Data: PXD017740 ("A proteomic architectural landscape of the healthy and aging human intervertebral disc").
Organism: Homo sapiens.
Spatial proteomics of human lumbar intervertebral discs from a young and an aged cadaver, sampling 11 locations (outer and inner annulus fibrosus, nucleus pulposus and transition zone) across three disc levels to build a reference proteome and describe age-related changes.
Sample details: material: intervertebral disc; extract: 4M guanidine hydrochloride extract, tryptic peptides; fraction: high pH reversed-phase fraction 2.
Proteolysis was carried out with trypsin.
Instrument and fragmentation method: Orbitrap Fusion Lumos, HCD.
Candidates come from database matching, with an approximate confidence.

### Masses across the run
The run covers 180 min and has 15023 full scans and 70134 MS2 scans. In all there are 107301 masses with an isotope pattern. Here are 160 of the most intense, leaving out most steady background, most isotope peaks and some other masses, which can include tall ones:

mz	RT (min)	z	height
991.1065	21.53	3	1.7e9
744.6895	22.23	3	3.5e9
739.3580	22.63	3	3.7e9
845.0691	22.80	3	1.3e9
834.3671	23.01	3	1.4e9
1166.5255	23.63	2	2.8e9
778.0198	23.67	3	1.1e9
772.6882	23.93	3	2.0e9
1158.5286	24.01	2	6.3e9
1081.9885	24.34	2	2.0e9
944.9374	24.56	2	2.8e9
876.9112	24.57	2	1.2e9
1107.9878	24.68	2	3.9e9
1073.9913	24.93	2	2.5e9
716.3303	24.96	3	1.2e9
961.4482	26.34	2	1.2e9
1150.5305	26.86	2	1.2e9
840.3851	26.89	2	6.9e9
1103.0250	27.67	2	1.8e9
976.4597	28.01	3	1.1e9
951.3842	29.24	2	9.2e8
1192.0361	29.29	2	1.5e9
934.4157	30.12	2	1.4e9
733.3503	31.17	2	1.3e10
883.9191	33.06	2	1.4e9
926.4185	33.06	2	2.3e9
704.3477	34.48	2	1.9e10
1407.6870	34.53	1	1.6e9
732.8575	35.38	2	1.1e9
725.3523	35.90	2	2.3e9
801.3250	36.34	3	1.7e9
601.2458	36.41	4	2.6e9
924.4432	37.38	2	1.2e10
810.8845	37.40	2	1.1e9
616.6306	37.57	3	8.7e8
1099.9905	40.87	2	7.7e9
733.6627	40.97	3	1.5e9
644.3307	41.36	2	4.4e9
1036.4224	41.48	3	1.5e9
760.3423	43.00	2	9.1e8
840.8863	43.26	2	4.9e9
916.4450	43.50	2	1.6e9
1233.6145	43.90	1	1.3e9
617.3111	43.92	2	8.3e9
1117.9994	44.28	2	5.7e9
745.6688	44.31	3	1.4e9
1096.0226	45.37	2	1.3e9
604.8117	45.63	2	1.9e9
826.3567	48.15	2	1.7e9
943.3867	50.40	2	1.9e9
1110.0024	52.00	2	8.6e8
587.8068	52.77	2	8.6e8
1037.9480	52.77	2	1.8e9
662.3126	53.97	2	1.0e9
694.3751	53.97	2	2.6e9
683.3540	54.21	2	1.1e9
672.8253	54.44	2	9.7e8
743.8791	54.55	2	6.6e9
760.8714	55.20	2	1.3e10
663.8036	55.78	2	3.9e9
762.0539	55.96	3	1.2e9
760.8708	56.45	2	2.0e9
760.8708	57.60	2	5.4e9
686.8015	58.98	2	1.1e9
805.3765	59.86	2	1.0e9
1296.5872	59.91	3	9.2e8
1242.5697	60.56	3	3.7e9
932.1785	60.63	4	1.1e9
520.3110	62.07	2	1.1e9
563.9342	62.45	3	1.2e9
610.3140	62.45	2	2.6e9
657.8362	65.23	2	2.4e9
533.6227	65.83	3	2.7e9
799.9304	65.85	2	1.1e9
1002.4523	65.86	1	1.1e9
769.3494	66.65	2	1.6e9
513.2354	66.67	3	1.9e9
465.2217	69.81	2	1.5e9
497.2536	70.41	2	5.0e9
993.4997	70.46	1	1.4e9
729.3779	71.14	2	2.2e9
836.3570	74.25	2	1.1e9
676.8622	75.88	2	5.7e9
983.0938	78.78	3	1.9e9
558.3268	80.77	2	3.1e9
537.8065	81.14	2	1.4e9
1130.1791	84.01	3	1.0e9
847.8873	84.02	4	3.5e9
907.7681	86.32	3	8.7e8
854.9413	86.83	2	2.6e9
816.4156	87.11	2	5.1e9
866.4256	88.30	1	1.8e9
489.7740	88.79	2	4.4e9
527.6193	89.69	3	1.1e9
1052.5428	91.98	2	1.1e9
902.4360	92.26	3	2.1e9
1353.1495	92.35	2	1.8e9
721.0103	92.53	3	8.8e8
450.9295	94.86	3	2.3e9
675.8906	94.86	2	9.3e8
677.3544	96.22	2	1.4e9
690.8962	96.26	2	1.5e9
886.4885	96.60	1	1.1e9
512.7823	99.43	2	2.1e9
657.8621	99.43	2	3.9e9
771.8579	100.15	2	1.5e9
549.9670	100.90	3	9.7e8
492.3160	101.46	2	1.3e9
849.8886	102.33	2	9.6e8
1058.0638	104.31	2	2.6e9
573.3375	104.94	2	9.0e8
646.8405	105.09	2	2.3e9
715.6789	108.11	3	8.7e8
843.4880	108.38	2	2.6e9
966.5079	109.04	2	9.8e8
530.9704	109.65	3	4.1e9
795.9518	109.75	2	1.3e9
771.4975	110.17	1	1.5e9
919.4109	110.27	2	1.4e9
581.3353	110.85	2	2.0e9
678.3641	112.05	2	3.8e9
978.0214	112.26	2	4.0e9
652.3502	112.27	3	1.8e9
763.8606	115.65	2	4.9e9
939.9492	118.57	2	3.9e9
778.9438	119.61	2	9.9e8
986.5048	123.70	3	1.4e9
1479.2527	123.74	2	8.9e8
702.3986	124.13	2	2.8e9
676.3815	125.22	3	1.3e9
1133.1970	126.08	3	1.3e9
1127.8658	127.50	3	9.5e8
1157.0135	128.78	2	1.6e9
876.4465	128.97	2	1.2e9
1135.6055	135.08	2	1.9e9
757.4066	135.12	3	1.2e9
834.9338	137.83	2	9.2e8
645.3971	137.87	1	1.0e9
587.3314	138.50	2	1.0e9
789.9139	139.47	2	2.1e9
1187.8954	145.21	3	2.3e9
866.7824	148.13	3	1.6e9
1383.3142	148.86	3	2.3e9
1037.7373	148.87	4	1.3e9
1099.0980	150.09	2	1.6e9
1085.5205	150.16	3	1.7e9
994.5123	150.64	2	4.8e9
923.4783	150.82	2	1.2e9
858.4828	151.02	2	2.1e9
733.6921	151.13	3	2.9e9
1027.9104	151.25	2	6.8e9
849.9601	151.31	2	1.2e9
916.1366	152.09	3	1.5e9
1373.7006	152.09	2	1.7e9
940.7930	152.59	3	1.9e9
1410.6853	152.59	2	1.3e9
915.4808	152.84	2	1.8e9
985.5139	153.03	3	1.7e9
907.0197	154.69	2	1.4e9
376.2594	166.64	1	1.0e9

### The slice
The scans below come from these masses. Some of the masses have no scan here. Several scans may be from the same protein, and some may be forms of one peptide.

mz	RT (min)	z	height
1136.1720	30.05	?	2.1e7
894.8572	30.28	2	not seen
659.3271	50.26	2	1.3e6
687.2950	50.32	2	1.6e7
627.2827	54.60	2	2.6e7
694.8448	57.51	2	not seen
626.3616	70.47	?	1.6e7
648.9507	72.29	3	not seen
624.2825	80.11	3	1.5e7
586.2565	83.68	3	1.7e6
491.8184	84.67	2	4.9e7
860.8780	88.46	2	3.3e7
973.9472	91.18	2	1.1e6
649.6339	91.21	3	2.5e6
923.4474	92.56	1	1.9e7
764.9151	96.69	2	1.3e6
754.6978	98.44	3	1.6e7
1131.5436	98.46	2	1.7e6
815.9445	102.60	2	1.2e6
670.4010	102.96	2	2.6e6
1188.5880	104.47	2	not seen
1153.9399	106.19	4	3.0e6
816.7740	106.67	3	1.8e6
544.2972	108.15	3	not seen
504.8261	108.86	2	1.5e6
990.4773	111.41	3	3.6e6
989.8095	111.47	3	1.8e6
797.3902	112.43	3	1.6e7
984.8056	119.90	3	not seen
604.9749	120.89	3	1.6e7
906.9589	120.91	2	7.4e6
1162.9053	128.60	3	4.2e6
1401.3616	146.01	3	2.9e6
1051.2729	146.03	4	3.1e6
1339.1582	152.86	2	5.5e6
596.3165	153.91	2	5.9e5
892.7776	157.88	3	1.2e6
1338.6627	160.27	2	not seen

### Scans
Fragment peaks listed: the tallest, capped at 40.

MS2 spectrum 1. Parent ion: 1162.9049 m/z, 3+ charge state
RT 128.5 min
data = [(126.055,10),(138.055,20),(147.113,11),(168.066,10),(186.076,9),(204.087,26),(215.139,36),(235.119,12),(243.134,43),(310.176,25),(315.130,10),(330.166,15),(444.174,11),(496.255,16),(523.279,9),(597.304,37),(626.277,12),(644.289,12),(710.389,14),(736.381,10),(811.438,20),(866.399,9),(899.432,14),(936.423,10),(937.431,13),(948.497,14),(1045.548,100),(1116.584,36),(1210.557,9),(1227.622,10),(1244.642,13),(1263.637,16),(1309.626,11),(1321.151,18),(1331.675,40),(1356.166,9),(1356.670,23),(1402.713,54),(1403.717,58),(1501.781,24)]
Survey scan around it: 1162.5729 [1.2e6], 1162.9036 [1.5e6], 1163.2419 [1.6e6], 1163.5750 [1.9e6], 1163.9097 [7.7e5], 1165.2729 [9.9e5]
Ion assignments: y1 147.113; a2 215.139; int(PH) 235.119; b2 243.134; y2 310.176; b3 330.166; y3 496.255; y8^2 523.279; y4 597.304; b7-H2O 644.289; y5 710.389; int(PHTITW) 736.381; y6 811.438; b18^2 936.423; y7 948.497; y8 1045.548; y9 1116.584; y10-NH3 1227.622; y10 1244.642; y11 1331.675; y24^2 1356.166; y24^2 13C 1356.670; y12 1402.713; y12 13C 1403.717; y13 1501.781
Candidates, best first:
1. IESSSASLAN[Deamidated]GHTLDLNC[Carbamidomethyl]LVASQAPHTITWYK picked at isotope +1 - low, 60%
2. IESSSASLANGHTLDLN[Deamidated]C[Carbamidomethyl]LVASQAPHTITWYK picked at isotope +1 - very low, 25%

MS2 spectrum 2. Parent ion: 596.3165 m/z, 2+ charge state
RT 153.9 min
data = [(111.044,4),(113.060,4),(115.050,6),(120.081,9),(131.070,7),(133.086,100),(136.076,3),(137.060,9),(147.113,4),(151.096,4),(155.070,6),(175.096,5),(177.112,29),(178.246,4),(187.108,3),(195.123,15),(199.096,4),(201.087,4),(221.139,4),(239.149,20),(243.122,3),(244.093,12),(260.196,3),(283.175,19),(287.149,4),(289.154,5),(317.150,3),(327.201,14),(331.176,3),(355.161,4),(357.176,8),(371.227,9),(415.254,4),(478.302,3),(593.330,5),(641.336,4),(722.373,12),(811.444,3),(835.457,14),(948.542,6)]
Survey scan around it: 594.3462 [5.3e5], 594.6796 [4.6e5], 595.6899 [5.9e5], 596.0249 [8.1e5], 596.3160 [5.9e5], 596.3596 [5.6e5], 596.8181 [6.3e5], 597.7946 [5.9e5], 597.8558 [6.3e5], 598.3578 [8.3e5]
Ion assignments: imm. F 120.081; b2 244.093; b3 357.176; y6 722.373; y7 835.457; y8 948.542
Candidates, best first:
1. NELLIQFLSD - low, 45%

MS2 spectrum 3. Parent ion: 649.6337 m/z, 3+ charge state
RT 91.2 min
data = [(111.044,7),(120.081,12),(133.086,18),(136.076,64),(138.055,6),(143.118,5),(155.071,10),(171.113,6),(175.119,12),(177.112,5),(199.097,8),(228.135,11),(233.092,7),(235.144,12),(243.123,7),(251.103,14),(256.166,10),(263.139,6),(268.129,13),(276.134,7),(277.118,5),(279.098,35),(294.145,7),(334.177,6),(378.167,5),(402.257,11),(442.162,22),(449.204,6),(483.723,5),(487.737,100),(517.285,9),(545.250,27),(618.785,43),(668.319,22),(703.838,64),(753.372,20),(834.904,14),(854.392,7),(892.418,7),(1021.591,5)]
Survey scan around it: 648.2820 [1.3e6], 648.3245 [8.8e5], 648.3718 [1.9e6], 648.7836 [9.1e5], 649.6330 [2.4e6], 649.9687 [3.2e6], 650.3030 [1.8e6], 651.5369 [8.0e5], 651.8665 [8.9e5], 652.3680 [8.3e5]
Ion assignments: imm. F 120.081; imm. Y 136.076; int(VA-CO) 143.118; int(VA) 171.113; y1 175.119; int(YV-CO) 235.144; a2 251.103; int(YV) 263.139; b2 279.098; int(YVA) 334.177; int(DYV) 378.167; y3 402.257; b3 442.162; int(DYVA) 449.204; y9^2 487.737; y4 517.285; y10^2 545.250; y11^2 618.785; y12^2 668.319; y13^2 703.838; y14^2 753.372; y15^2 834.904; y16^2 892.418
Candidates, best first:
1. YDYVAVFN[Deamidated]GGEVN[Deamidated]DARR - very high, 99%

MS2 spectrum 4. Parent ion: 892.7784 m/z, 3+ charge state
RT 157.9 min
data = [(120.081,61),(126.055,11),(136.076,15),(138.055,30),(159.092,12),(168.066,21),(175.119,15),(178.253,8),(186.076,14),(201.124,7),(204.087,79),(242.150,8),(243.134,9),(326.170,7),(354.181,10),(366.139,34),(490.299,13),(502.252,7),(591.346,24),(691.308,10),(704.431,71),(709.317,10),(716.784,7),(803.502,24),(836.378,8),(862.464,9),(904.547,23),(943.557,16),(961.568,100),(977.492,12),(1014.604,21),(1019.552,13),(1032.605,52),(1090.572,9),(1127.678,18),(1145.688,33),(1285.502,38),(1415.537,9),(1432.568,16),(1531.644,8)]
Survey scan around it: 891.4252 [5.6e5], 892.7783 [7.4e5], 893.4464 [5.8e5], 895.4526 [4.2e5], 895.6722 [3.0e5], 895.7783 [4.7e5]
Ion assignments: imm. F 120.081; imm. Y 136.076; y1 175.119; int(TV) 201.124; int(LAG) 242.150; int(LE) 243.134; y4 490.299; b5 502.252; y5 591.346; y6 704.431; y7 803.502; b8 836.378; y8 904.547; y9-H2O 943.557; y9 961.568; y10-H2O 1014.604; y10 1032.605; y11-H2O 1127.678; y11 1145.688; b12 1285.502; b13-NH3 1415.537; b13 1432.568; b14 1531.644
Candidates, best first:
1. TGTLEGNYC[Carbamidomethyl]SSDFVLAGTVITTITR - very high, 99%

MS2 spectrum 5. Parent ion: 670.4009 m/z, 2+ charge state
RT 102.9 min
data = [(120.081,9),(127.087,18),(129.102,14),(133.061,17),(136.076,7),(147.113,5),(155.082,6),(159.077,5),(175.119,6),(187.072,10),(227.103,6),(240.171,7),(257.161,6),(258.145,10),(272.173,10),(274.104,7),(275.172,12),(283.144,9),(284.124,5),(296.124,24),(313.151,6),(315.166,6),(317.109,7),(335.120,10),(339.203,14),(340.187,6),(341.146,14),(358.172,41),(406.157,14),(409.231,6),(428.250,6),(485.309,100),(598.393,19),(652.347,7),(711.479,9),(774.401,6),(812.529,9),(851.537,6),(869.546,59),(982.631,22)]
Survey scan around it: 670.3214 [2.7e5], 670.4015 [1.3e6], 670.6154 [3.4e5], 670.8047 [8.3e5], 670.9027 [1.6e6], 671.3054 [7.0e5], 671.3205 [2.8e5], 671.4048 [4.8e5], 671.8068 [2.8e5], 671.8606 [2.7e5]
Ion assignments: y1-H2O 129.102; y1 147.113; a2 159.077; b2 187.072; y2-H2O 257.161; y2-NH3 258.145; y2 275.172; b6^2 315.166; int(PLQ) 339.203; b3-NH3 341.146; b3 358.172; b8^2 428.250; y4 485.309; y5 598.393; y6 711.479; y7 812.529; y8-H2O 851.537; y8 869.546; y9 982.631
Candidates, best first:
1. GEK[Carbamyl]LGTLLPLQK - high, 90%

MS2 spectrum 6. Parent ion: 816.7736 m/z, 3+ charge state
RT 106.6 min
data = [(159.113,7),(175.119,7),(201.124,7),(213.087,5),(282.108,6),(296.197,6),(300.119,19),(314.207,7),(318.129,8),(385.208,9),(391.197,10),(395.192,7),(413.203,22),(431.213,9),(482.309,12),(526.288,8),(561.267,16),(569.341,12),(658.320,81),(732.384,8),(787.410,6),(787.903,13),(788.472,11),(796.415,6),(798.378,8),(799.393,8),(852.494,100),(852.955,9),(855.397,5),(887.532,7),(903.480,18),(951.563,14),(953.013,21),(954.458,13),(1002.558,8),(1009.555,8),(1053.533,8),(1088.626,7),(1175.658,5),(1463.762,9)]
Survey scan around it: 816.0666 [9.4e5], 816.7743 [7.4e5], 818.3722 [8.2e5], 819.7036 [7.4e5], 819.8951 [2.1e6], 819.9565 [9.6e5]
Ion assignments: y1 175.119; int(SL) 201.124; b2-H2O 213.087; int(SLI-H2O) 296.197; b3-H2O 300.119; int(SLI) 314.207; b3 318.129; b4-H2O 413.203; b4 431.213; y4 482.309; b5-H2O 526.288; y5 569.341; y15^2 732.384; y16-H2O^2 787.410; y16-NH3^2 787.903; y16^2 796.415; y8 852.494; y17^2 852.955; y18^2 903.480; y9 951.563; y19^2 953.013; y20^2 1009.555; y10 1088.626; y11 1175.658; y15 1463.762
Candidates, best first:
1. ETSLIVTIQGSGSSHVPSVSPPIR - very high, 99%

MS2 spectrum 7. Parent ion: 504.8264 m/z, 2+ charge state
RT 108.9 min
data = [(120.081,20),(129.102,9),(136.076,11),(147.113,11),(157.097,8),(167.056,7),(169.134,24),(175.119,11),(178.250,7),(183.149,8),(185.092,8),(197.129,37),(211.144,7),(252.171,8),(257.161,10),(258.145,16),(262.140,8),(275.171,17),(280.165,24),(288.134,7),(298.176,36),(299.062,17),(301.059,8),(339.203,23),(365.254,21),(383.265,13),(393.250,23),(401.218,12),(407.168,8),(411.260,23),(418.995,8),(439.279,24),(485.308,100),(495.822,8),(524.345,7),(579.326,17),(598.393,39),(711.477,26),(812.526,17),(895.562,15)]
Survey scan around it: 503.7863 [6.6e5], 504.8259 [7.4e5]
Compared with scan 5, the neutral mass is about 331.15 Da lighter. Shared peaks include scan 5's y1, y2, y4, y5, y6 and y7.
Ion assignments: y1-H2O 129.102; y1 147.113; a2 169.134; int(LP-CO) 183.149; b2 197.129; int(LP) 211.144; y2-H2O 257.161; y2-NH3 258.145; y2 275.171; b3-H2O 280.165; b3 298.176; int(PLQ) 339.203; a4 383.265; b4-H2O 393.250; b4 411.260; y4 485.308; precursor-H2O^2 495.822; b5 524.345; y5 598.393; y6 711.477; y7 812.526
Candidates, best first:
1. [Delta:H(2)C(2)]-LGTLLPLQK - low, 60%

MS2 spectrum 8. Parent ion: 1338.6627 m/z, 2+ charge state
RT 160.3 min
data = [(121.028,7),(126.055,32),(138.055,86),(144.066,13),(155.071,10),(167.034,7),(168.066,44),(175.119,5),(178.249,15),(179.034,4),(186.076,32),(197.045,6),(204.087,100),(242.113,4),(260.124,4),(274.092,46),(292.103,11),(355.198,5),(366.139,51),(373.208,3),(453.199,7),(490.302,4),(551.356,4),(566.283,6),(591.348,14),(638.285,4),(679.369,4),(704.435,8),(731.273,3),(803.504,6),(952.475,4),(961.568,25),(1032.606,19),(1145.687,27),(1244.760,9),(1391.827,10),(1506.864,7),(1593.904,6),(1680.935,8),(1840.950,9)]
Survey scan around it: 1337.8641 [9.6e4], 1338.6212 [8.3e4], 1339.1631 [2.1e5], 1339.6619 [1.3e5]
Same neutral mass as scan 4, in a different charge state, but 2 min later. The peaks in common include scan 4's y1, y4, y5, y6, y7, y9, y10 and y11.
Ion assignments: y1 175.119; b3-H2O 242.113; b3 260.124; b4-H2O 355.198; b4 373.208; y4 490.302; y5 591.348; y6 704.435; y7 803.504; y9 961.568; y10 1032.606; y11 1145.687; y12 1244.760; y13 1391.827; y14 1506.864; y15 1593.904; y16 1680.935; y17 1840.950
Candidates, best first:
1. TGTLEGNYC[Carbamidomethyl]SSDFVLAGTVITTITR - very high, 99%

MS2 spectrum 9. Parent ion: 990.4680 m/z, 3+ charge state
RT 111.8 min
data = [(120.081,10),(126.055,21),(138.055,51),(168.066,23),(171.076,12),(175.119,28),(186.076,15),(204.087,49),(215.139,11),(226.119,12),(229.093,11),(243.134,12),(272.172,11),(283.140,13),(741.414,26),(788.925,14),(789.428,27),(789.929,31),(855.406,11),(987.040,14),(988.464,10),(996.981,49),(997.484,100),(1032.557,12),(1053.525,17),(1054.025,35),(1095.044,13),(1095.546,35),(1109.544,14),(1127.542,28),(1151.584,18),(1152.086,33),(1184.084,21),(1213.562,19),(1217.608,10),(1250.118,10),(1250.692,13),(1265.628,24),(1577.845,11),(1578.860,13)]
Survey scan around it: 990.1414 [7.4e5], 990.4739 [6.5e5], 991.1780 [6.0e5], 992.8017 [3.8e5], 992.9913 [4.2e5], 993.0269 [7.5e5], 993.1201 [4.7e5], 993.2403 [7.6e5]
Ion assignments: y1 175.119; a2 215.139; b2 243.134; y18-H2O^2 988.464; y18^2 997.484; y19^2 1054.025; y20-CH4SO^2 1095.546; y20^2 1127.542; y21-CH4SO^2 1152.086; y21^2 1184.084; y11 1213.562
Candidates, best first:
1. LENNMLM[Oxidation]LPSVRPQ[Deamidated]DAGTYVC[Carbamidomethyl]TATNR picked at isotope +1 - low, 40%
2. LEN[Deamidated]NMLM[Oxidation]LPSVRPQ[Deamidated]DAGTYVC[Carbamidomethyl]TATNR - very low, 20%
3. LENN[Deamidated]MLM[Oxidation]LPSVRPQ[Deamidated]DAGTYVC[Carbamidomethyl]TATNR - very low, 10%
4. LEN[Deamidated]NMLM[Oxidation]LPSVRPQDAGTYVC[Carbamidomethyl]TATN[Deamidated]R - very low, 5%

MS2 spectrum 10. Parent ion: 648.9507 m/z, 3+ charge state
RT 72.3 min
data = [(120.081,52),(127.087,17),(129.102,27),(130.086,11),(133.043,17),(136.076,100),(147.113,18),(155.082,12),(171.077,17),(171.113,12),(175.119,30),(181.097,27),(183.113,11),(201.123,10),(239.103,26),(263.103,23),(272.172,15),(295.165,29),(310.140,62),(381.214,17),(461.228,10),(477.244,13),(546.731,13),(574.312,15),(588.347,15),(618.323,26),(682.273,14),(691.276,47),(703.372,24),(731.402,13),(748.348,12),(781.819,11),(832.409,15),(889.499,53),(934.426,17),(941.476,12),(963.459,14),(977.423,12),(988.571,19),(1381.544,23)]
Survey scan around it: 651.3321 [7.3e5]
Ion assignments: imm. C(cam) 133.043; imm. Y 136.076; y2 295.165; b4 461.228; b9^2 546.731; b5 574.312; b12-H2O^2 682.273; b12^2 691.276; y7-H2O 748.348; b14-NH3^2 781.819; b8 977.423; b12 1381.544
Candidates, best first:
1. SHVHIENC[Carbamidomethyl]DSSDPTAYL - high, 90%

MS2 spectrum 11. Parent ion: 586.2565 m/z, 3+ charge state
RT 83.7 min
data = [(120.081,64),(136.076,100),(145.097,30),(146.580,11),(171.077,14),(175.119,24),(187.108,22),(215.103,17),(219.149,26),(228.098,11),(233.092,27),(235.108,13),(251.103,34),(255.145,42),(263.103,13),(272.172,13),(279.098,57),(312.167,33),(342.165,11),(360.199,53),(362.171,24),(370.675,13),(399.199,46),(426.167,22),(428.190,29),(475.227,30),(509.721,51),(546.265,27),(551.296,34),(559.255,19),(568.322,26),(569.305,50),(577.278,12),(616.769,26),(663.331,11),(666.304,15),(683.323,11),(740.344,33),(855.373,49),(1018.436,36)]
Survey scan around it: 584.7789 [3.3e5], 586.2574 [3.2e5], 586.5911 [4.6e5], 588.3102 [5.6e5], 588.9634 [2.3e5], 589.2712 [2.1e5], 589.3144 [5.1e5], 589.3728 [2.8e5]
Ion assignments: imm. F 120.081; imm. Y 136.076; y1 175.119; int(VD-CO) 187.108; int(VD) 215.103; int(DF-CO) 235.108; a2 251.103; int(DF) 263.103; b2 279.098; y6^2 342.165; y3 360.199; int(DFV) 362.171; y7^2 370.675; b3 426.167; y8^2 428.190; y4 475.227; y9^2 509.721; y5 546.265; y10^2 559.255; y11^2 616.769; y12^2 666.304; y6 683.323; y7 740.344; y8 855.373; y9 1018.436
Candidates, best first:
1. YDFVDVYN[Deamidated]GHAN[Deamidated]GQR - very high, 99%

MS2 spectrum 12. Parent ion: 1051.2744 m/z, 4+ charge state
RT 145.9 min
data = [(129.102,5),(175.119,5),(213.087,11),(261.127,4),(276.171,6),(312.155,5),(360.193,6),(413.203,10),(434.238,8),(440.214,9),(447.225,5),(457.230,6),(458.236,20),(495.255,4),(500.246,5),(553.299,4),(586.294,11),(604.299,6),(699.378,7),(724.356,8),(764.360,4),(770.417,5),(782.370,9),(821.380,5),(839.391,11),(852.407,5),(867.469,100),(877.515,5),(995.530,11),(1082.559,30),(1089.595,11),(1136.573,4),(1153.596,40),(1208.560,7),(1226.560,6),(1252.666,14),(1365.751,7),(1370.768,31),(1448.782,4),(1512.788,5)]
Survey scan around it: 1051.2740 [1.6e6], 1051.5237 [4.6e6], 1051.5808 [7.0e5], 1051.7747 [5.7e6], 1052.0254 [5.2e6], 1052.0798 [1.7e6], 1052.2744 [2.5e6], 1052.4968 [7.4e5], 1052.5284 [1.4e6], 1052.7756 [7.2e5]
Ion assignments: y1 175.119; int(DP) 213.087; int(IM[Oxidation]) 261.127; int(PDV) 312.155; b3-H2O 360.193; int(PLSD) 413.203; y8^2 434.238; int(PDVQ) 440.214; b4-H2O 447.225; y4 458.236; int(PDVQI) 553.299; y5 586.294; y6 699.378; y7 770.417; b7-H2O 782.370; b8-H2O 839.391; y8 867.469; y9 995.530; y10 1082.559; y11-NH3 1136.573; y11 1153.596; b12-H2O 1208.560; b12 1226.560; y12 1252.666; y13 1365.751; y14-CH4SO 1448.782; y14 1512.788
Candidates, best first:
1. YTLSYTAGPQGSPLSDPDVQITGNNIM[Oxidation]LVASQPALQGPER - high, 90%

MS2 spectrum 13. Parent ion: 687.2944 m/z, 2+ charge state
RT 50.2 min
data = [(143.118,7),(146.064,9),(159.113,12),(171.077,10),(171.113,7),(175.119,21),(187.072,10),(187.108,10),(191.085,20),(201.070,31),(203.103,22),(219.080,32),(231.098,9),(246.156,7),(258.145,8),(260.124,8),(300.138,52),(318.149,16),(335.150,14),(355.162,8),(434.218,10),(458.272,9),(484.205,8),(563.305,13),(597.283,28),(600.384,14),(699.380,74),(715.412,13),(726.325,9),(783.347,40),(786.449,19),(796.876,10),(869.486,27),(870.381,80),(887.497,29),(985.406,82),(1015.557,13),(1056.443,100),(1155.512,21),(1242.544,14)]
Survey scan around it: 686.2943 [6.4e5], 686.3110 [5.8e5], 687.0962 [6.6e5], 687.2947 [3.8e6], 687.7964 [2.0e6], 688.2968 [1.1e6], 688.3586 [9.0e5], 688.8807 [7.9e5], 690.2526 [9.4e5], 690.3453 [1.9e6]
Ion assignments: int(VA-CO) 143.118; int(SV-CO) 159.113; int(VA) 171.113; y1 175.119; int(AD) 187.072; int(SV) 187.108; a2 191.085; b2-H2O 201.070; b2 219.080; int(SVA) 258.145; b3-H2O 300.138; b3 318.149; y2 335.150; y3 434.218; y8-H2O^2 484.205; y4 597.283; y5 726.325; y6 783.347; y7 870.381; y8 985.406; y9 1056.443; y10 1155.512; y11 1242.544
Candidates, best first:
1. MSVADSGEYVC[Carbamidomethyl]R - very high, 99%

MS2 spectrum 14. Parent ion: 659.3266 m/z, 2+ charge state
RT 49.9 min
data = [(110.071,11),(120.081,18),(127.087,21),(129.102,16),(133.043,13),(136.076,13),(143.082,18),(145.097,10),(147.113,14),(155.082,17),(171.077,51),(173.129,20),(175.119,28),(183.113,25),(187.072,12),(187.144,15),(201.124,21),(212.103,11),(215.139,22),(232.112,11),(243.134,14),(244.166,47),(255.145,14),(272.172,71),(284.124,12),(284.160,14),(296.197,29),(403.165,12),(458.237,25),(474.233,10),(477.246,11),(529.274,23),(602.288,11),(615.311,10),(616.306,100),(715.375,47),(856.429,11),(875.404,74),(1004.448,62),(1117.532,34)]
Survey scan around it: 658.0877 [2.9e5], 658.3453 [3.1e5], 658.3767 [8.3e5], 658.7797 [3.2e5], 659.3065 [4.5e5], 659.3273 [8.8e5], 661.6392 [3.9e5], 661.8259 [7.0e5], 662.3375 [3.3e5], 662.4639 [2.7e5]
Ion assignments: imm. C(cam) 133.043; a2 173.129; y1 175.119; b2-H2O 183.113; int(GE) 187.072; int(TL-CO) 187.144; b2 201.124; int(TL) 215.139; int(LE) 243.134; y2-NH3 255.145; y2 272.172; int(GEP) 284.124; b3-H2O 296.197; int(LEC[Carbamidomethyl]) 403.165; y4 458.237; y5 529.274; y6 616.306; y7 715.375; y8 875.404; y9 1004.448; y10 1117.532
Candidates, best first:
1. VTLEC[Carbamidomethyl]VSAGEPR - very high, 99%

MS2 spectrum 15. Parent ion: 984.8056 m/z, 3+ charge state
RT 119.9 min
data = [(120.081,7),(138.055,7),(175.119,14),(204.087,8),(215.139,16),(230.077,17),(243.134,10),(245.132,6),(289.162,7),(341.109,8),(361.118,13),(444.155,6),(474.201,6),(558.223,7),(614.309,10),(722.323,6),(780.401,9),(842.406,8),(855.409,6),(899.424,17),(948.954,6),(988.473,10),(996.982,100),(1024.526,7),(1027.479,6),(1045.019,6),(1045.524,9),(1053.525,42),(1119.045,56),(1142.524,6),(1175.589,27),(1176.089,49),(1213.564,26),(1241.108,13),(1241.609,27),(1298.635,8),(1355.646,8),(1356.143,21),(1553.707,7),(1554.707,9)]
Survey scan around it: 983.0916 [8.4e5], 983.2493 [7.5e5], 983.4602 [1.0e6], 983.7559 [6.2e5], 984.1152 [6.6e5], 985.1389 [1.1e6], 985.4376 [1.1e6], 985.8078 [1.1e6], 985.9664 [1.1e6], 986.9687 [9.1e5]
Ion assignments: y1 175.119; a2 215.139; int(NN[Deamidated]) 230.077; b2 243.134; int(ML) 245.132; y2 289.162; int(NN[Deamidated]M) 361.118; int(NN[Deamidated]ML) 474.201; y6 722.323; y15^2 855.409; y18-NH3^2 988.473; y18^2 996.982; y19-NH3^2 1045.019; y19-NH3^2 13C 1045.524; y19^2 1053.525; y20^2 1119.045; y10 1142.524; y21^2 1175.589; y21^2 13C 1176.089; y11 1213.564; y22^2 1241.108; y22^2 13C 1241.609; y24^2 1355.646; y24^2 13C 1356.143; y14 1553.707; y14 13C 1554.707
Candidates, best first:
1. LENN[Deamidated]MLMLPSVRPQDAGTYVC[Carbamidomethyl]TATNR - moderate, 75%
2. LEN[Deamidated]NMLMLPSVRPQDAGTYVC[Carbamidomethyl]TATNR - very low, 25%
These differ only in where the modification sits.

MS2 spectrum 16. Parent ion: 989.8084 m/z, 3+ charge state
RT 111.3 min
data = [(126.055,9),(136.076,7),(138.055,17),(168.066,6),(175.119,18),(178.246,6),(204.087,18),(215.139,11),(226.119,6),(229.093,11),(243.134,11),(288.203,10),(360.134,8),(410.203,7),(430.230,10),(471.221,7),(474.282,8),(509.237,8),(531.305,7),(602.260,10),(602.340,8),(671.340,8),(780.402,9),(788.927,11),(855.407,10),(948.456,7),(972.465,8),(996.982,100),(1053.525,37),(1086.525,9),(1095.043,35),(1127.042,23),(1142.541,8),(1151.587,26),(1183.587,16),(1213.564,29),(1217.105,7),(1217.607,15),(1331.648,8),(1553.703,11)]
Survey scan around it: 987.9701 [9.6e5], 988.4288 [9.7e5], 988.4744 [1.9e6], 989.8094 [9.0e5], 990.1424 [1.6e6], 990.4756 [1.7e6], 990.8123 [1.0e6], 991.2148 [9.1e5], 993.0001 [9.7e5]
Ion assignments: imm. Y 136.076; y1 175.119; a2 215.139; int(PQ) 226.119; int(NN) 229.093; b2 243.134; int(NNM) 360.134; b4 471.221; b5 602.260; y15^2 855.407; y17^2 948.456; y18^2 996.982; y19^2 1053.525; y20-CH4SO^2 1095.043; y20^2 1127.042; y21-CH4SO^2 1151.587; y21^2 1183.587; y11 1213.564; y14 1553.703
Candidates, best first:
1. LENNMLM[Oxidation]LPSVRPQDAGTYVC[Carbamidomethyl]TATNR - high, 90%

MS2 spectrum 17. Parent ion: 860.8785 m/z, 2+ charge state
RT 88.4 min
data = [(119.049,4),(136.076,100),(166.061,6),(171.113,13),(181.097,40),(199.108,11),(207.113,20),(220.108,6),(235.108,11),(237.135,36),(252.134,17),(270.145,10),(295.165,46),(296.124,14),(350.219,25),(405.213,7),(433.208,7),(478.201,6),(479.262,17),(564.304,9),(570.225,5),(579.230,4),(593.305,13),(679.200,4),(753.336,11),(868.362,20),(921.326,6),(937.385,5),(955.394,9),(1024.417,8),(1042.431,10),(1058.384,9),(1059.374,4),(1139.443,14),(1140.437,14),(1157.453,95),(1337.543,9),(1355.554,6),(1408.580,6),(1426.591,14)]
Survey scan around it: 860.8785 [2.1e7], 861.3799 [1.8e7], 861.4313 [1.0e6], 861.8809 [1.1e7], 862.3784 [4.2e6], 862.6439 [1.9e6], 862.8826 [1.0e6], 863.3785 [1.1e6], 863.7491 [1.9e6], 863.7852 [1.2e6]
Compared with scan 10, this peptide measures about 224.09 Da lighter. Shared peaks include that scan's y2. Shifted by that mass, divided by the ion's charge: that scan's b4 to 237.135 (b2 here), b5 to 350.219 (b3 here), b8 to 753.336 (b6 here), b12 to 1157.453 (b10 here), b12^2 to 579.230 (b10^2 here).
Ion assignments: imm. Y 136.076; int(PT-CO) 171.113; int(PT-H2O) 181.097; int(PT) 199.108; int(AY-CO) 207.113; int(AY) 235.108; b2 237.135; int(PTA-H2O) 252.134; int(PTA) 270.145; y2 295.165; b3 350.219; int(PTAY) 433.208; b8^2 478.201; b4 479.262; y5 564.304; b10-H2O^2 570.225; b10^2 579.230; b5 593.305; b6 753.336; b7 868.362; b8-H2O 937.385; b8 955.394; b9-H2O 1024.417; b9 1042.431; b10-H2O 1139.443; b10-NH3 1140.437; b10 1157.453; b12-H2O 1337.543; b12 1355.554; b13-H2O 1408.580; b13 1426.591
Candidates, best first:
1. VHIENC[Carbamidomethyl]DSSDPTAYL - very high, 99%

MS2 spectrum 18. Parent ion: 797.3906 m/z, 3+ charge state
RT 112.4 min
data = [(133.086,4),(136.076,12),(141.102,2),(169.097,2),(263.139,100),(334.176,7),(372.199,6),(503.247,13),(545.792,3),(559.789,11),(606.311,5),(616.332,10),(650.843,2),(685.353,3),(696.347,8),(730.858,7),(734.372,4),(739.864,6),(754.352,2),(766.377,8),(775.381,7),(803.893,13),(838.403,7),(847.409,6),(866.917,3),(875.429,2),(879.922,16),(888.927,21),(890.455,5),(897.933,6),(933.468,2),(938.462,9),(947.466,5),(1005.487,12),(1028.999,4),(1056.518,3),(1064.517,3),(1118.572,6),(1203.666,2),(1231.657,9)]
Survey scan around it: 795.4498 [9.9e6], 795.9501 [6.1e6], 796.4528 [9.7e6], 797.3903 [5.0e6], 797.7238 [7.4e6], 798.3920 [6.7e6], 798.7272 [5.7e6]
Ion assignments: imm. Y 136.076; int(AP-CO) 141.102; int(AP) 169.097; y2 263.139; y3 334.176; b3 372.199; b9^2 503.247; b10^2 559.789; b5 606.311; b11^2 616.332; b12^2 696.347; b13-H2O^2 730.858; b6 734.372; b13^2 739.864; y7-H2O 766.377; b14^2 775.381; b15^2 803.893; b16-H2O^2 838.403; b16^2 847.409; b17-H2O^2 888.927; b8 890.455; b17^2 897.933; b18-H2O^2 938.462; b18^2 947.466; b9 1005.487; b19^2 1028.999; b20^2 1064.517; b10 1118.572; a11 1203.666; b11 1231.657
Candidates, best first:
1. SQRPHQGVDILC[Carbamidomethyl]SAGSTVYAPF - very high, 99%

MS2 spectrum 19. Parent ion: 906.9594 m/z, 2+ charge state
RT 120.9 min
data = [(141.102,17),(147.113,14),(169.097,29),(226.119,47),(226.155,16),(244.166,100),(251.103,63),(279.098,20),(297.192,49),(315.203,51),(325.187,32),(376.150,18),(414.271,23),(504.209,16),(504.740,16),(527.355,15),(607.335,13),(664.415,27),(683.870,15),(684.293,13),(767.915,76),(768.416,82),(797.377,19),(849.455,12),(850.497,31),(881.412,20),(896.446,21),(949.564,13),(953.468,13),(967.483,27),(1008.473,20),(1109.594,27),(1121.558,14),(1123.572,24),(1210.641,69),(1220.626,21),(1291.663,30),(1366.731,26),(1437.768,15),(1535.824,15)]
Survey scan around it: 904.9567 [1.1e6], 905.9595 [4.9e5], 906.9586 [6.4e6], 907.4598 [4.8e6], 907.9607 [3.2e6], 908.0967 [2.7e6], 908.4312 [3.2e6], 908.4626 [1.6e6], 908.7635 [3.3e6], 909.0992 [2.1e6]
Ion assignments: int(PA-CO) 141.102; y1 147.113; int(PA) 169.097; int(PAG) 226.119; y2-H2O 226.155; y2 244.166; a2 251.103; b2 279.098; y3-H2O 297.192; y3 315.203; int(PAGV) 325.187; b3 376.150; y4 414.271; b5 504.209; y5 527.355; y6 664.415; y12^2 683.870; y14^2 767.915; y14^2 13C 768.416; y7 850.497; y8 949.564; y9 1109.594; y10 1210.641; y12 1366.731; y13 1437.768
Candidates, best first:
1. DYPAGVTC[Carbamidomethyl]VWHIVAPK - very high, 99%

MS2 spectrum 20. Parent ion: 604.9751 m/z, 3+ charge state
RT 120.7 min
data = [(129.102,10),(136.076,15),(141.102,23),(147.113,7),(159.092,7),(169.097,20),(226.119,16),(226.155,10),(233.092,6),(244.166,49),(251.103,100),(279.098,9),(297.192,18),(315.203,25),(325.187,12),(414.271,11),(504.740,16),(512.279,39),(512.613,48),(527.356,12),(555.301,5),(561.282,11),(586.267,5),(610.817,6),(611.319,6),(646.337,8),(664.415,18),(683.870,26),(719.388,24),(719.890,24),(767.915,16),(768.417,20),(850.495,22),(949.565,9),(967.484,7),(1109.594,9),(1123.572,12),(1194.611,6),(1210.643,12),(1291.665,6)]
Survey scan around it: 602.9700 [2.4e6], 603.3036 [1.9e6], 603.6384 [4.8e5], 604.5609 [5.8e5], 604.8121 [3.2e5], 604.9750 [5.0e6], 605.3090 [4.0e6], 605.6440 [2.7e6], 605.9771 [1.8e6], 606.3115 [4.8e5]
The same neutral mass as scan 19, at another charge and at about the same time. Recurring here: that scan's y5, y6, y7, y8, y9, y10, y12^2 and y14^2.
Ion assignments: y1-H2O 129.102; imm. Y 136.076; int(PA-CO) 141.102; y1 147.113; imm. W 159.092; int(PA) 169.097; int(PAG) 226.119; y2-H2O 226.155; y2 244.166; a2 251.103; b2 279.098; y3-H2O 297.192; y3 315.203; int(PAGV) 325.187; y4 414.271; y14^3 512.279; y14^3 13C 512.613; y5 527.356; y9^2 555.301; int(PAGVTC[Carbamidomethyl]) 586.267; y6 664.415; y12^2 683.870; y13^2 719.388; y13^2 13C 719.890; y14^2 767.915; y14^2 13C 768.417; y7 850.495; y8 949.565; y9 1109.594; y10 1210.643
Candidates, best first:
1. DYPAGVTC[Carbamidomethyl]VWHIVAPK - very high, 99%

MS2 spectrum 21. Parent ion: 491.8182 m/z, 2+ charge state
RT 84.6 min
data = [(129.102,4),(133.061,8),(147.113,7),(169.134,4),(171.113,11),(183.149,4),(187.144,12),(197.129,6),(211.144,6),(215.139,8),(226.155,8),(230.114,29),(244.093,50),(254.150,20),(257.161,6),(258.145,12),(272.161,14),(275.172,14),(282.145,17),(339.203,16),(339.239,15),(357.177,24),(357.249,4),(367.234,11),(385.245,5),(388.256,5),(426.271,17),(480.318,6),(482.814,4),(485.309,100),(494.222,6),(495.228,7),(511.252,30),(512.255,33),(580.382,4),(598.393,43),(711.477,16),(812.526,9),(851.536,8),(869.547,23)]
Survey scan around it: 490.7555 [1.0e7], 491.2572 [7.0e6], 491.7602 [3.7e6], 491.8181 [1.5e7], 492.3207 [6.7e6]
Relative to scan 5, this peptide measures about 357.17 Da lighter. Recurring here: that scan's y1, y2, y4, y5, y6, y7 and y8.
Ion assignments: y1-H2O 129.102; y1 147.113; b2 171.113; int(LP-CO) 183.149; int(TL-CO) 187.144; int(TL-H2O) 197.129; int(LP) 211.144; int(TL) 215.139; b3-H2O 254.150; y2-H2O 257.161; y2-NH3 258.145; b3 272.161; y2 275.172; int(PLQ) 339.203; a4 357.249; b4-H2O 367.234; b4 385.245; y3 388.256; y8-H2O^2 426.271; b5-H2O 480.318; precursor-H2O^2 482.814; y4 485.309; y5 598.393; y6 711.477; y7 812.526; y8-H2O 851.536; y8 869.547
Candidates, best first:
1. LGTLLPLQK - very high, 99%

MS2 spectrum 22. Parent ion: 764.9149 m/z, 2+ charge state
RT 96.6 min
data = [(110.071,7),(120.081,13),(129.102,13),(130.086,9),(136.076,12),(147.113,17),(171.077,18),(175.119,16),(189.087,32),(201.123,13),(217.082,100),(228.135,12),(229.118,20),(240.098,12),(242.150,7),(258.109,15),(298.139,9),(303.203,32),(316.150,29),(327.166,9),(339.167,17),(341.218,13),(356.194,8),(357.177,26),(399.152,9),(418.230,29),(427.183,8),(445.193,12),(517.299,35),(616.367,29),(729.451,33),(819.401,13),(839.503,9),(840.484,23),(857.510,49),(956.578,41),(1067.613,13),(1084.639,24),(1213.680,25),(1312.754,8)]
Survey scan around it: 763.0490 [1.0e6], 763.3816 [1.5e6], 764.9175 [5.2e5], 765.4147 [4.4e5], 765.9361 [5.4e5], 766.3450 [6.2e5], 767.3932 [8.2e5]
Ion assignments: y1-H2O 129.102; y1-NH3 130.086; y1 147.113; a2 189.087; int(EV-CO) 201.123; b2 217.082; int(QV) 228.135; int(EV) 229.118; int(EQ-H2O) 240.098; int(QL) 242.150; int(EQ) 258.109; b3-H2O 298.139; y3 303.203; b3 316.150; int(VEQ-H2O) 339.167; int(VQL) 341.218; int(QVQ) 356.194; int(VEQ) 357.177; y4 418.230; b4-H2O 427.183; b4 445.193; y5 517.299; y6 616.367; y7 729.451; y8-H2O 839.503; y8-NH3 840.484; y8 857.510; y9 956.578; y10-NH3 1067.613; y10 1084.639; y11 1213.680; y12 1312.754
Candidates, best first:
1. SEVEQVQLVVDGVK - very high, 99%

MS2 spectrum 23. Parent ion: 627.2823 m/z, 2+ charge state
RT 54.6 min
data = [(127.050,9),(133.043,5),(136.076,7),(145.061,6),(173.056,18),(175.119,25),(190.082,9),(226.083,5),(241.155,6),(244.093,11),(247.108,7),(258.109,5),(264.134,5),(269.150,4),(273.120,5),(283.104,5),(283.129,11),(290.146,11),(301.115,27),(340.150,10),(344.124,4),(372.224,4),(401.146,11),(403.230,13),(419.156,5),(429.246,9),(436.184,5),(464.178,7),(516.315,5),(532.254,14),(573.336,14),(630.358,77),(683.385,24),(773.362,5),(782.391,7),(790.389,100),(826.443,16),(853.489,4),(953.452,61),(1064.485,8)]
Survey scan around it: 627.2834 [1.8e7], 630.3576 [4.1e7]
Ion assignments: imm. C(cam) 133.043; imm. Y 136.076; a2 145.061; b2 173.056; y1 175.119; int(DQ) 244.093; a3 273.120; b3-H2O 283.104; y2 290.146; b3 301.115; y3 403.230; a4 436.184; b4 464.178; y4 516.315; y9-H2O^2 532.254; y5 573.336; y6 630.358; y7-NH3 773.362; y7 790.389; y8 953.452; y9-NH3 1064.485
Candidates, best first:
1. GDQYC[Carbamidomethyl]GGLLDR - very high, 99%

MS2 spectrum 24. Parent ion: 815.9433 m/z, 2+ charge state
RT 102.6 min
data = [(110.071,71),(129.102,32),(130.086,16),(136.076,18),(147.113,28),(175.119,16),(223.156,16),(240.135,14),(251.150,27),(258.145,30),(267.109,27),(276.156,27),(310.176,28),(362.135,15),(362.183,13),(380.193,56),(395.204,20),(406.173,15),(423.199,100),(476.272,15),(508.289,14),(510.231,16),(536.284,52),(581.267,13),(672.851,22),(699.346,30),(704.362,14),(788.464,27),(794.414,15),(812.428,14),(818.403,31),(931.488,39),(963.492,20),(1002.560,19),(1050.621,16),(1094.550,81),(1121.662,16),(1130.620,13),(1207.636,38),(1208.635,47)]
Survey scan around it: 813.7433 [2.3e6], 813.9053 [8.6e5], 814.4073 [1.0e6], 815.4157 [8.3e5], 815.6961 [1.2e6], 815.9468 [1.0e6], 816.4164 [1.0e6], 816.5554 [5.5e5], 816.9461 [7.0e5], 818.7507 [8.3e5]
Ion assignments: imm. H 110.071; y1-H2O 129.102; y1-NH3 130.086; imm. Y 136.076; y1 147.113; int(GSL-H2O) 240.135; int(GSL) 258.145; y2 310.176; int(GSLH) 395.204; b5 510.231; b6 581.267; b10-H2O 963.492; y9 1050.621; y10 1121.662; b12 1208.635
Candidates, best first:
1. DGSLHATVSIINIYK - high, 90%

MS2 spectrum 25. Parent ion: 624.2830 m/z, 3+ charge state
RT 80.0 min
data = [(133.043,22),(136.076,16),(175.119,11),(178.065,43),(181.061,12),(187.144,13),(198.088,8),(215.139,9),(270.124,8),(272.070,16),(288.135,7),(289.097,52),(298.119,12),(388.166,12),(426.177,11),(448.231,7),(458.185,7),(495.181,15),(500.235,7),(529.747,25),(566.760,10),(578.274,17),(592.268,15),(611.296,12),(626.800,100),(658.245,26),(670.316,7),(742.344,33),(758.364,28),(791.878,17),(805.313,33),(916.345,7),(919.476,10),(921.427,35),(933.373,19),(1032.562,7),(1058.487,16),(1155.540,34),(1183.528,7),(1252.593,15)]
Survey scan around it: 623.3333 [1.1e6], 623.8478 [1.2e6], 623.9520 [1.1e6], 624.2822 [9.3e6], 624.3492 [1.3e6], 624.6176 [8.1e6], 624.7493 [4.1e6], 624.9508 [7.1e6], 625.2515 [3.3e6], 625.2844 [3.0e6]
Ion assignments: a1 133.043; imm. Y 136.076; y1 175.119; b2-NH3 272.070; b2 289.097; b3 388.166; y3 448.231; y7^2 529.747; y8^2 578.274; y4 611.296; y9^2 626.800; y10^2 670.316; y12^2 742.344; y5 758.364; y13^2 791.878; y6 921.427; y7 1058.487; y8 1155.540; y9 1252.593
Candidates, best first:
1. C[Carbamidomethyl]QVSGSPPHYFYWSR - very high, 99%
Apparently also in the isolation window: EWQFYC[Carbamidomethyl]C[Carbamidomethyl]R (2+), giving y3 495.181; y4 658.245; y5 805.313; y6 933.373

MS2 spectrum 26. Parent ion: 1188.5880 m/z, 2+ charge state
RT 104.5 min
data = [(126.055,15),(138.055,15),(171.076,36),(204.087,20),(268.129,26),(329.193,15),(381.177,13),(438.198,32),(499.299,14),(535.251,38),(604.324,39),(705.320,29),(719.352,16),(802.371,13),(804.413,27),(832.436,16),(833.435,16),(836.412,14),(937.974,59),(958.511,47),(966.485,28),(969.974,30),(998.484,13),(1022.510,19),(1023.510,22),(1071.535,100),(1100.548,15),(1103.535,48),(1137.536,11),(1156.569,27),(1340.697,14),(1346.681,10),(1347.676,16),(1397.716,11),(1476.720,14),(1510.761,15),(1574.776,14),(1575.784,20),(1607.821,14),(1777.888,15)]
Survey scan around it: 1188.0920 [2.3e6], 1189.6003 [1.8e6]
Ion assignments: y5 604.324; y6 719.352; y7 832.436; y7 13C 833.435; y12 1347.676; y13 1476.720; y14 1575.784
Candidates, best first:
1. IESSSPTVVEGQ[Deamidated]TLDLN[Deamidated]C[Carbamidomethyl]VVAR - low, 55%
2. IESSSPTVVEGQTLDLN[Deamidated]C[Carbamidomethyl]VVAR picked at isotope +1 - very low, 20%
Either deamidation, or the instrument picked a heavier isotope.

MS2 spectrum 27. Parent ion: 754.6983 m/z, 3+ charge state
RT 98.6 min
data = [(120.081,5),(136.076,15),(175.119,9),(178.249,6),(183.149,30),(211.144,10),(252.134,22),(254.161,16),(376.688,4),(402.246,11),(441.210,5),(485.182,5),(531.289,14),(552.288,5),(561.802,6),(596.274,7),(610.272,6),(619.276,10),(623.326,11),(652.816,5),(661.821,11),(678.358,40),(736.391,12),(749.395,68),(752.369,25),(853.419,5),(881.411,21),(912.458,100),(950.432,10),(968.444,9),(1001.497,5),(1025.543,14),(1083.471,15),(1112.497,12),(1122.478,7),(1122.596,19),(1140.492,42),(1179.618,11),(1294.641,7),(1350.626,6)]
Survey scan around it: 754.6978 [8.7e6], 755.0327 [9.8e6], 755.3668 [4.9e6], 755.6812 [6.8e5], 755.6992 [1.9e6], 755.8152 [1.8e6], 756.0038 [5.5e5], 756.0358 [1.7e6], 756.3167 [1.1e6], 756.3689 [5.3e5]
Ion assignments: imm. F 120.081; imm. Y 136.076; y1 175.119; int(PI-CO) 183.149; int(PI) 211.144; b2 254.161; b7^2 376.688; y3 402.246; b8^2 441.210; y4 531.289; b5 552.288; y9^2 561.802; b12-NH3^2 610.272; b6 623.326; y5 678.358; y6 749.395; b7 752.369; a8 853.419; b8 881.411; y7 912.458; b9-H2O 950.432; b9 968.444; y8 1025.543; b11-NH3 1122.478; y9 1122.596; y10 1179.618
Candidates, best first:
1. PRPNSAEESNGPIYAFENLR picked at isotope +1 - high, 90%

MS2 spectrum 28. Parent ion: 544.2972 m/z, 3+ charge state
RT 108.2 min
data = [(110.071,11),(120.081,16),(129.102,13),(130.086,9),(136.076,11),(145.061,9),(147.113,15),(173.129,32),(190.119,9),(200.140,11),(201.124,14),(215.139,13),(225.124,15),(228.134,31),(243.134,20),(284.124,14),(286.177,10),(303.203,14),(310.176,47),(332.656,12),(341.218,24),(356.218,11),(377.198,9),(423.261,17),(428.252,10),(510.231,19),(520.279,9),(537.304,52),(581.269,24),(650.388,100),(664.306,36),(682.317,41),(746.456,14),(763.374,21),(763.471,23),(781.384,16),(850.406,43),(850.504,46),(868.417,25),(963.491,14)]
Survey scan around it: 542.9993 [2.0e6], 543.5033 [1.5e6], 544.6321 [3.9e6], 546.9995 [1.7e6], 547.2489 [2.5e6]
Same neutral mass as scan 24, at another charge, but 6 min later. Recurring here: that scan's b5, b6, y1 and y2.
Ion assignments: imm. H 110.071; y1-H2O 129.102; y1-NH3 130.086; imm. Y 136.076; a2 145.061; y1 147.113; int(SL-CO) 173.129; int(IN-CO) 200.140; int(SL) 201.124; int(IN) 228.134; y2 310.176; b7-H2O^2 332.656; int(IIN) 341.218; y3 423.261; int(SIIN) 428.252; b5 510.231; y4-NH3 520.279; y4 537.304; b6 581.269; y5 650.388; b7-H2O 664.306; b7 682.317; b8-H2O 763.374; y6 763.471; b8 781.384; b9-H2O 850.406; y7 850.504; b9 868.417; b10-H2O 963.491
Candidates, best first:
1. DGSLHATVSIINIYK - very high, 99%

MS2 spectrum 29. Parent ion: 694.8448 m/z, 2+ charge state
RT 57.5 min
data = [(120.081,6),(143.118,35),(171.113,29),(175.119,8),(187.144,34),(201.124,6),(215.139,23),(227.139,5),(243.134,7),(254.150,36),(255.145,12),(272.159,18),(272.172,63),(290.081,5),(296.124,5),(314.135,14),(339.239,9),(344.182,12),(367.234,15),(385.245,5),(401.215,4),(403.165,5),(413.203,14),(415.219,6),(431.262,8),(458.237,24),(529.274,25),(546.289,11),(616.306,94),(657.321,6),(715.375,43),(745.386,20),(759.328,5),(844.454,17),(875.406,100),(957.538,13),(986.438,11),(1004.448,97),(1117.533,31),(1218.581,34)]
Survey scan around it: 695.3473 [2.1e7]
Against scan 14, the neutral mass is about 71.04 Da heavier. Shared peaks include scan 14's y1, y2, y4, y5, y6, y7, y8 and y9. Shifted by that mass: that scan's b2 to 272.159 (b3 here).
Ion assignments: a2 143.118; b2 171.113; y1 175.119; int(TL-CO) 187.144; int(VT) 201.124; int(TL) 215.139; int(LE) 243.134; b3-H2O 254.150; y2-NH3 255.145; b3 272.159; y2 272.172; int(EC[Carbamidomethyl]) 290.081; int(TLE) 344.182; b4-H2O 367.234; b4 385.245; y3 401.215; int(LEC[Carbamidomethyl]) 403.165; y4 458.237; y5 529.274; y6 616.306; y7 715.375; y8 875.406; y9-H2O 986.438; y9 1004.448; y11 1218.581
Candidates, best first:
1. AVTLEC[Carbamidomethyl]VSAGEPR - very high, 99%

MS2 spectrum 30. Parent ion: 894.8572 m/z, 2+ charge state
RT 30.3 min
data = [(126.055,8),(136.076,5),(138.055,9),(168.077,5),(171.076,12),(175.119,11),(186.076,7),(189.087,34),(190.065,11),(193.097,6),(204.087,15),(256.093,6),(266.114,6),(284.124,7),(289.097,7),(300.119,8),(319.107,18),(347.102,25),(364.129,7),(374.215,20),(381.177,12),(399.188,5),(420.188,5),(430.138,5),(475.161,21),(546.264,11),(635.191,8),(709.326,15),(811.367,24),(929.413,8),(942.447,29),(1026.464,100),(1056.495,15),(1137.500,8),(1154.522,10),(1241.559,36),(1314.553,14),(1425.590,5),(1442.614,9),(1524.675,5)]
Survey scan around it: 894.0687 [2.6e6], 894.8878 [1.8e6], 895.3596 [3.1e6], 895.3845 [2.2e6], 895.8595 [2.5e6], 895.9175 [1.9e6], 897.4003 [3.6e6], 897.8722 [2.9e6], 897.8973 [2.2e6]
Ion assignments: imm. Y 136.076; y1 175.119; a1 190.065; int(QC[Carbamidomethyl]) 289.097; a2 319.107; b2 347.102; y3 374.215; b3 475.161; y5 546.264; b4 635.191; y6 709.326; y8 929.413; y9 1026.464; y10-NH3 1137.500; y10 1154.522; y11 1314.553; y12-NH3 1425.590; y12 1442.614
Candidates, best first:
1. [Carbamidomethyl]-C[Carbamidomethyl]EQC[Carbamidomethyl]QPGYYGDAQR - moderate, 70%
2. C[Carbamidomethyl]E[Carbamidomethyl]QC[Carbamidomethyl]QPGYYGDAQR - very low, 5%
These differ only in where the modification sits.

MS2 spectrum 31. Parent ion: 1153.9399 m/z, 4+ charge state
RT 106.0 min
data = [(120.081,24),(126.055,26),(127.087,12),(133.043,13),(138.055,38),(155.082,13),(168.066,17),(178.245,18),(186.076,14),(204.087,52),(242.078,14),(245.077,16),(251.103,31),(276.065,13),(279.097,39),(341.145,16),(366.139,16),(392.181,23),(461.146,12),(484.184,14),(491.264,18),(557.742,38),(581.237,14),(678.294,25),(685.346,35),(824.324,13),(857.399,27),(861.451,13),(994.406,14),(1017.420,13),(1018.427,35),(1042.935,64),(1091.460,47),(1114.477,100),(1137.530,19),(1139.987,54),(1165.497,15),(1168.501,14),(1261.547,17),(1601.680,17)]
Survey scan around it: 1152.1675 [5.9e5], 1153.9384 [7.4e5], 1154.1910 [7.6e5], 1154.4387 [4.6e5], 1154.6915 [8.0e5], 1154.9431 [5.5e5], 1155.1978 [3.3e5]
Ion assignments: imm. F 120.081; int(GP-CO) 127.087; imm. C(cam) 133.043; int(GP) 155.082; int(ED) 245.077; a2 251.103; int(C[Carbamidomethyl]D) 276.065; b2 279.097; int(EPN) 341.145; b3 392.181; int(C[Carbamidomethyl]DGQ) 461.146; int(PPC[Carbamidomethyl]E) 484.184; y4 491.264; y10^2 557.742; int(PPPC[Carbamidomethyl]E) 581.237; int(PPPPC[Carbamidomethyl]E) 678.294; y6 685.346; y8 857.399; y17^2 994.406; y9 1017.420; y9 13C 1018.427; y18^2 1042.935; y19^2 1091.460; y10 1114.477; y20^2 1139.987; y21^2 1168.501; y11 1261.547; y14 1601.680
Candidates, best first:
1. DYLC[Carbamidomethyl]DGQEDC[Carbamidomethyl]EDGSDELDC[Carbamidomethyl]GPPPPC[Carbamidomethyl]EPNEFPC[Carbamidomethyl]GN[Deamidated]GHC[Carbamidomethyl]ALK picked at isotope +1 - high, 90%

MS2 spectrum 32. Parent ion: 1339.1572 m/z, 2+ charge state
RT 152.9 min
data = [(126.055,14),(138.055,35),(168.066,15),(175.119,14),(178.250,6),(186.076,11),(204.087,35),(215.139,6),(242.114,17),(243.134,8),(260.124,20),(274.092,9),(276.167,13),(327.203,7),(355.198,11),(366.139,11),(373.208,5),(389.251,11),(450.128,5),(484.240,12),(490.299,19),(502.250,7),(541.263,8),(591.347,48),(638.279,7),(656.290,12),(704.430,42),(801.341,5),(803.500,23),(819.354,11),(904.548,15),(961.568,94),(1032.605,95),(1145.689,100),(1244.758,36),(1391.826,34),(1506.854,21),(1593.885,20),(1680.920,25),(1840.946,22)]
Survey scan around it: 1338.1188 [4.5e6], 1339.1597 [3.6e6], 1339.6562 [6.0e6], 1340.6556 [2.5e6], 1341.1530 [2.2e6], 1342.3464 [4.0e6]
Compared with scan 4, the neutral mass is about 0.99 Da heavier. Recurring here: scan 4's y4, y5, y6, y7, y8, y9, y10 and y11.
Ion assignments: y1 175.119; int(TL) 215.139; b3-H2O 242.114; int(LE) 243.134; b3 260.124; y2 276.167; b4-H2O 355.198; b4 373.208; y3 389.251; int(C[Carbamidomethyl]SSD) 450.128; b5-H2O 484.240; y4 490.299; b5 502.250; b6-H2O 541.263; y5 591.347; b7-H2O 656.290; y6 704.430; y7 803.500; b8-H2O 819.354; y8 904.548; y9 961.568; y10 1032.605; y11 1145.689; y12 1244.758; y13 1391.826; y14 1506.854; y15 1593.885; y16 1680.920; y17 1840.946
Candidates, best first:
1. TGTLEGN[Deamidated]YC[Carbamidomethyl]SSDFVLAGTVITTITR - high, 85%
2. TGTLEGNYC[Carbamidomethyl]SSDFVLAGTVITTITR picked at isotope +1 - very low, 10%
Either deamidation, or the instrument picked a heavier isotope.

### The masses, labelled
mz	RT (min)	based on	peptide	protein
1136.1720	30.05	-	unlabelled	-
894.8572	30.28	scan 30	[Carbamidomethyl]-C[Carbamidomethyl]EQC[Carbamidomethyl]QPGYYGDAQR (uncertain)	HSPG2, if the peptide is right
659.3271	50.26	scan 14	VTLEC[Carbamidomethyl]VSAGEPR	HSPG2
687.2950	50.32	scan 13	MSVADSGEYVC[Carbamidomethyl]R	HSPG2
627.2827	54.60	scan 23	GDQYC[Carbamidomethyl]GGLLDR	PCOLCE2
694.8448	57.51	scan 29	AVTLEC[Carbamidomethyl]VSAGEPR	HSPG2
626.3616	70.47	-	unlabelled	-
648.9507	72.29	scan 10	SHVHIENC[Carbamidomethyl]DSSDPTAYL	LECT2
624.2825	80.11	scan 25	C[Carbamidomethyl]QVSGSPPHYFYWSR	HSPG2
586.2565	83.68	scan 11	YDFVDVYN[Deamidated]GHAN[Deamidated]GQR	PCOLCE2
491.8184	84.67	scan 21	LGTLLPLQK	LECT2
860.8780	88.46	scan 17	VHIENC[Carbamidomethyl]DSSDPTAYL	LECT2
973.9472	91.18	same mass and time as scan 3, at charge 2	YDYVAVFN[Deamidated]GGEVN[Deamidated]DARR	PCOLCE2
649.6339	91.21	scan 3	YDYVAVFN[Deamidated]GGEVN[Deamidated]DARR	PCOLCE2
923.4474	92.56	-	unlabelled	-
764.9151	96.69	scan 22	SEVEQVQLVVDGVK	CKM
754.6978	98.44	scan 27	PRPNSAEESNGPIYAFENLR picked at isotope +1	CILP
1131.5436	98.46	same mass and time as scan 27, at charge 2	PRPNSAEESNGPIYAFENLR picked at isotope +1	CILP
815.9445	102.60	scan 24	DGSLHATVSIINIYK	PCOLCE2
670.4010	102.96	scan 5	GEK[Carbamyl]LGTLLPLQK	LECT2
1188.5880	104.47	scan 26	IESSSPTVVEGQ[Deamidated]TLDLN[Deamidated]C[Carbamidomethyl]VVAR (uncertain)	HSPG2, if the peptide is right
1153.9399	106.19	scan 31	DYLC[Carbamidomethyl]DGQEDC[Carbamidomethyl]EDGSDELDC[Carbamidomethyl]GPPPPC[Carbamidomethyl]EPNEFPC[Carbamidomethyl]GN[Deamidated]GHC[Carbamidomethyl]ALK picked at isotope +1	HSPG2
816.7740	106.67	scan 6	ETSLIVTIQGSGSSHVPSVSPPIR	HSPG2
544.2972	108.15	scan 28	DGSLHATVSIINIYK	PCOLCE2
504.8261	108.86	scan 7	[Delta:H(2)C(2)]-LGTLLPLQK (uncertain)	LECT2, if the peptide is right
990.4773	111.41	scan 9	LENNMLM[Oxidation]LPSVRPQ[Deamidated]DAGTYVC[Carbamidomethyl]TATNR picked at isotope +1 (modification uncertain)	HSPG2
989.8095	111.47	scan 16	LENNMLM[Oxidation]LPSVRPQDAGTYVC[Carbamidomethyl]TATNR	HSPG2
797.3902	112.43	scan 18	SQRPHQGVDILC[Carbamidomethyl]SAGSTVYAPF	LECT2
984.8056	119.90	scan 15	LENN[Deamidated]MLMLPSVRPQDAGTYVC[Carbamidomethyl]TATNR (site uncertain)	HSPG2
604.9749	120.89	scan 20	DYPAGVTC[Carbamidomethyl]VWHIVAPK	PCOLCE2
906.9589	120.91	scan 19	DYPAGVTC[Carbamidomethyl]VWHIVAPK	PCOLCE2
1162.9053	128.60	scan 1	IESSSASLAN[Deamidated]GHTLDLNC[Carbamidomethyl]LVASQAPHTITWYK picked at isotope +1 (uncertain)	HSPG2
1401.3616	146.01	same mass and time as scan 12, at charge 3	YTLSYTAGPQGSPLSDPDVQITGNNIM[Oxidation]LVASQPALQGPER	HSPG2
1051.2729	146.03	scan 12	YTLSYTAGPQGSPLSDPDVQITGNNIM[Oxidation]LVASQPALQGPER	HSPG2
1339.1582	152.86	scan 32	TGTLEGN[Deamidated]YC[Carbamidomethyl]SSDFVLAGTVITTITR	PCOLCE2
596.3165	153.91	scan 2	NELLIQFLSD (only a guess)	PCOLCE2, if the peptide is right
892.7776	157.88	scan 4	TGTLEGNYC[Carbamidomethyl]SSDFVLAGTVITTITR	PCOLCE2
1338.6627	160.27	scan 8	TGTLEGNYC[Carbamidomethyl]SSDFVLAGTVITTITR	PCOLCE2

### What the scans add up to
- Scans 1, 6, 9, 12, 13, 14, 15, 16, 25, 29 and 31: 9 peptides of Basement membrane-specific heparan sulfate proteoglycan core protein (HSPG2, P98160). These scans cover residues 301-340, 1417-1456, 1698-1712, 2538-2569, 2610-2633, 2686-2697, 3129-3141 and 3621-3646 of its 4391 residues. Scans 26 and 30 may belong here too.
- Scans 3, 4, 8, 11, 19, 20, 23, 24, 28 and 32: 6 peptides of Procollagen C-endopeptidase enhancer 2 (PCOLCE2, Q9UKZ9). These scans cover residues 88-102, 150-160, 174-189, 210-226 and 304-343 of its 415 residues. Scan 2 may belong here too.
- Scans 5, 10, 17, 18 and 21: 5 peptides of Leukocyte cell-derived chemotaxin-2 (LECT2, O14960). These scans cover residues 49-70, 117-128 and 135-151 of its 151 residues. Scan 7 may belong here too.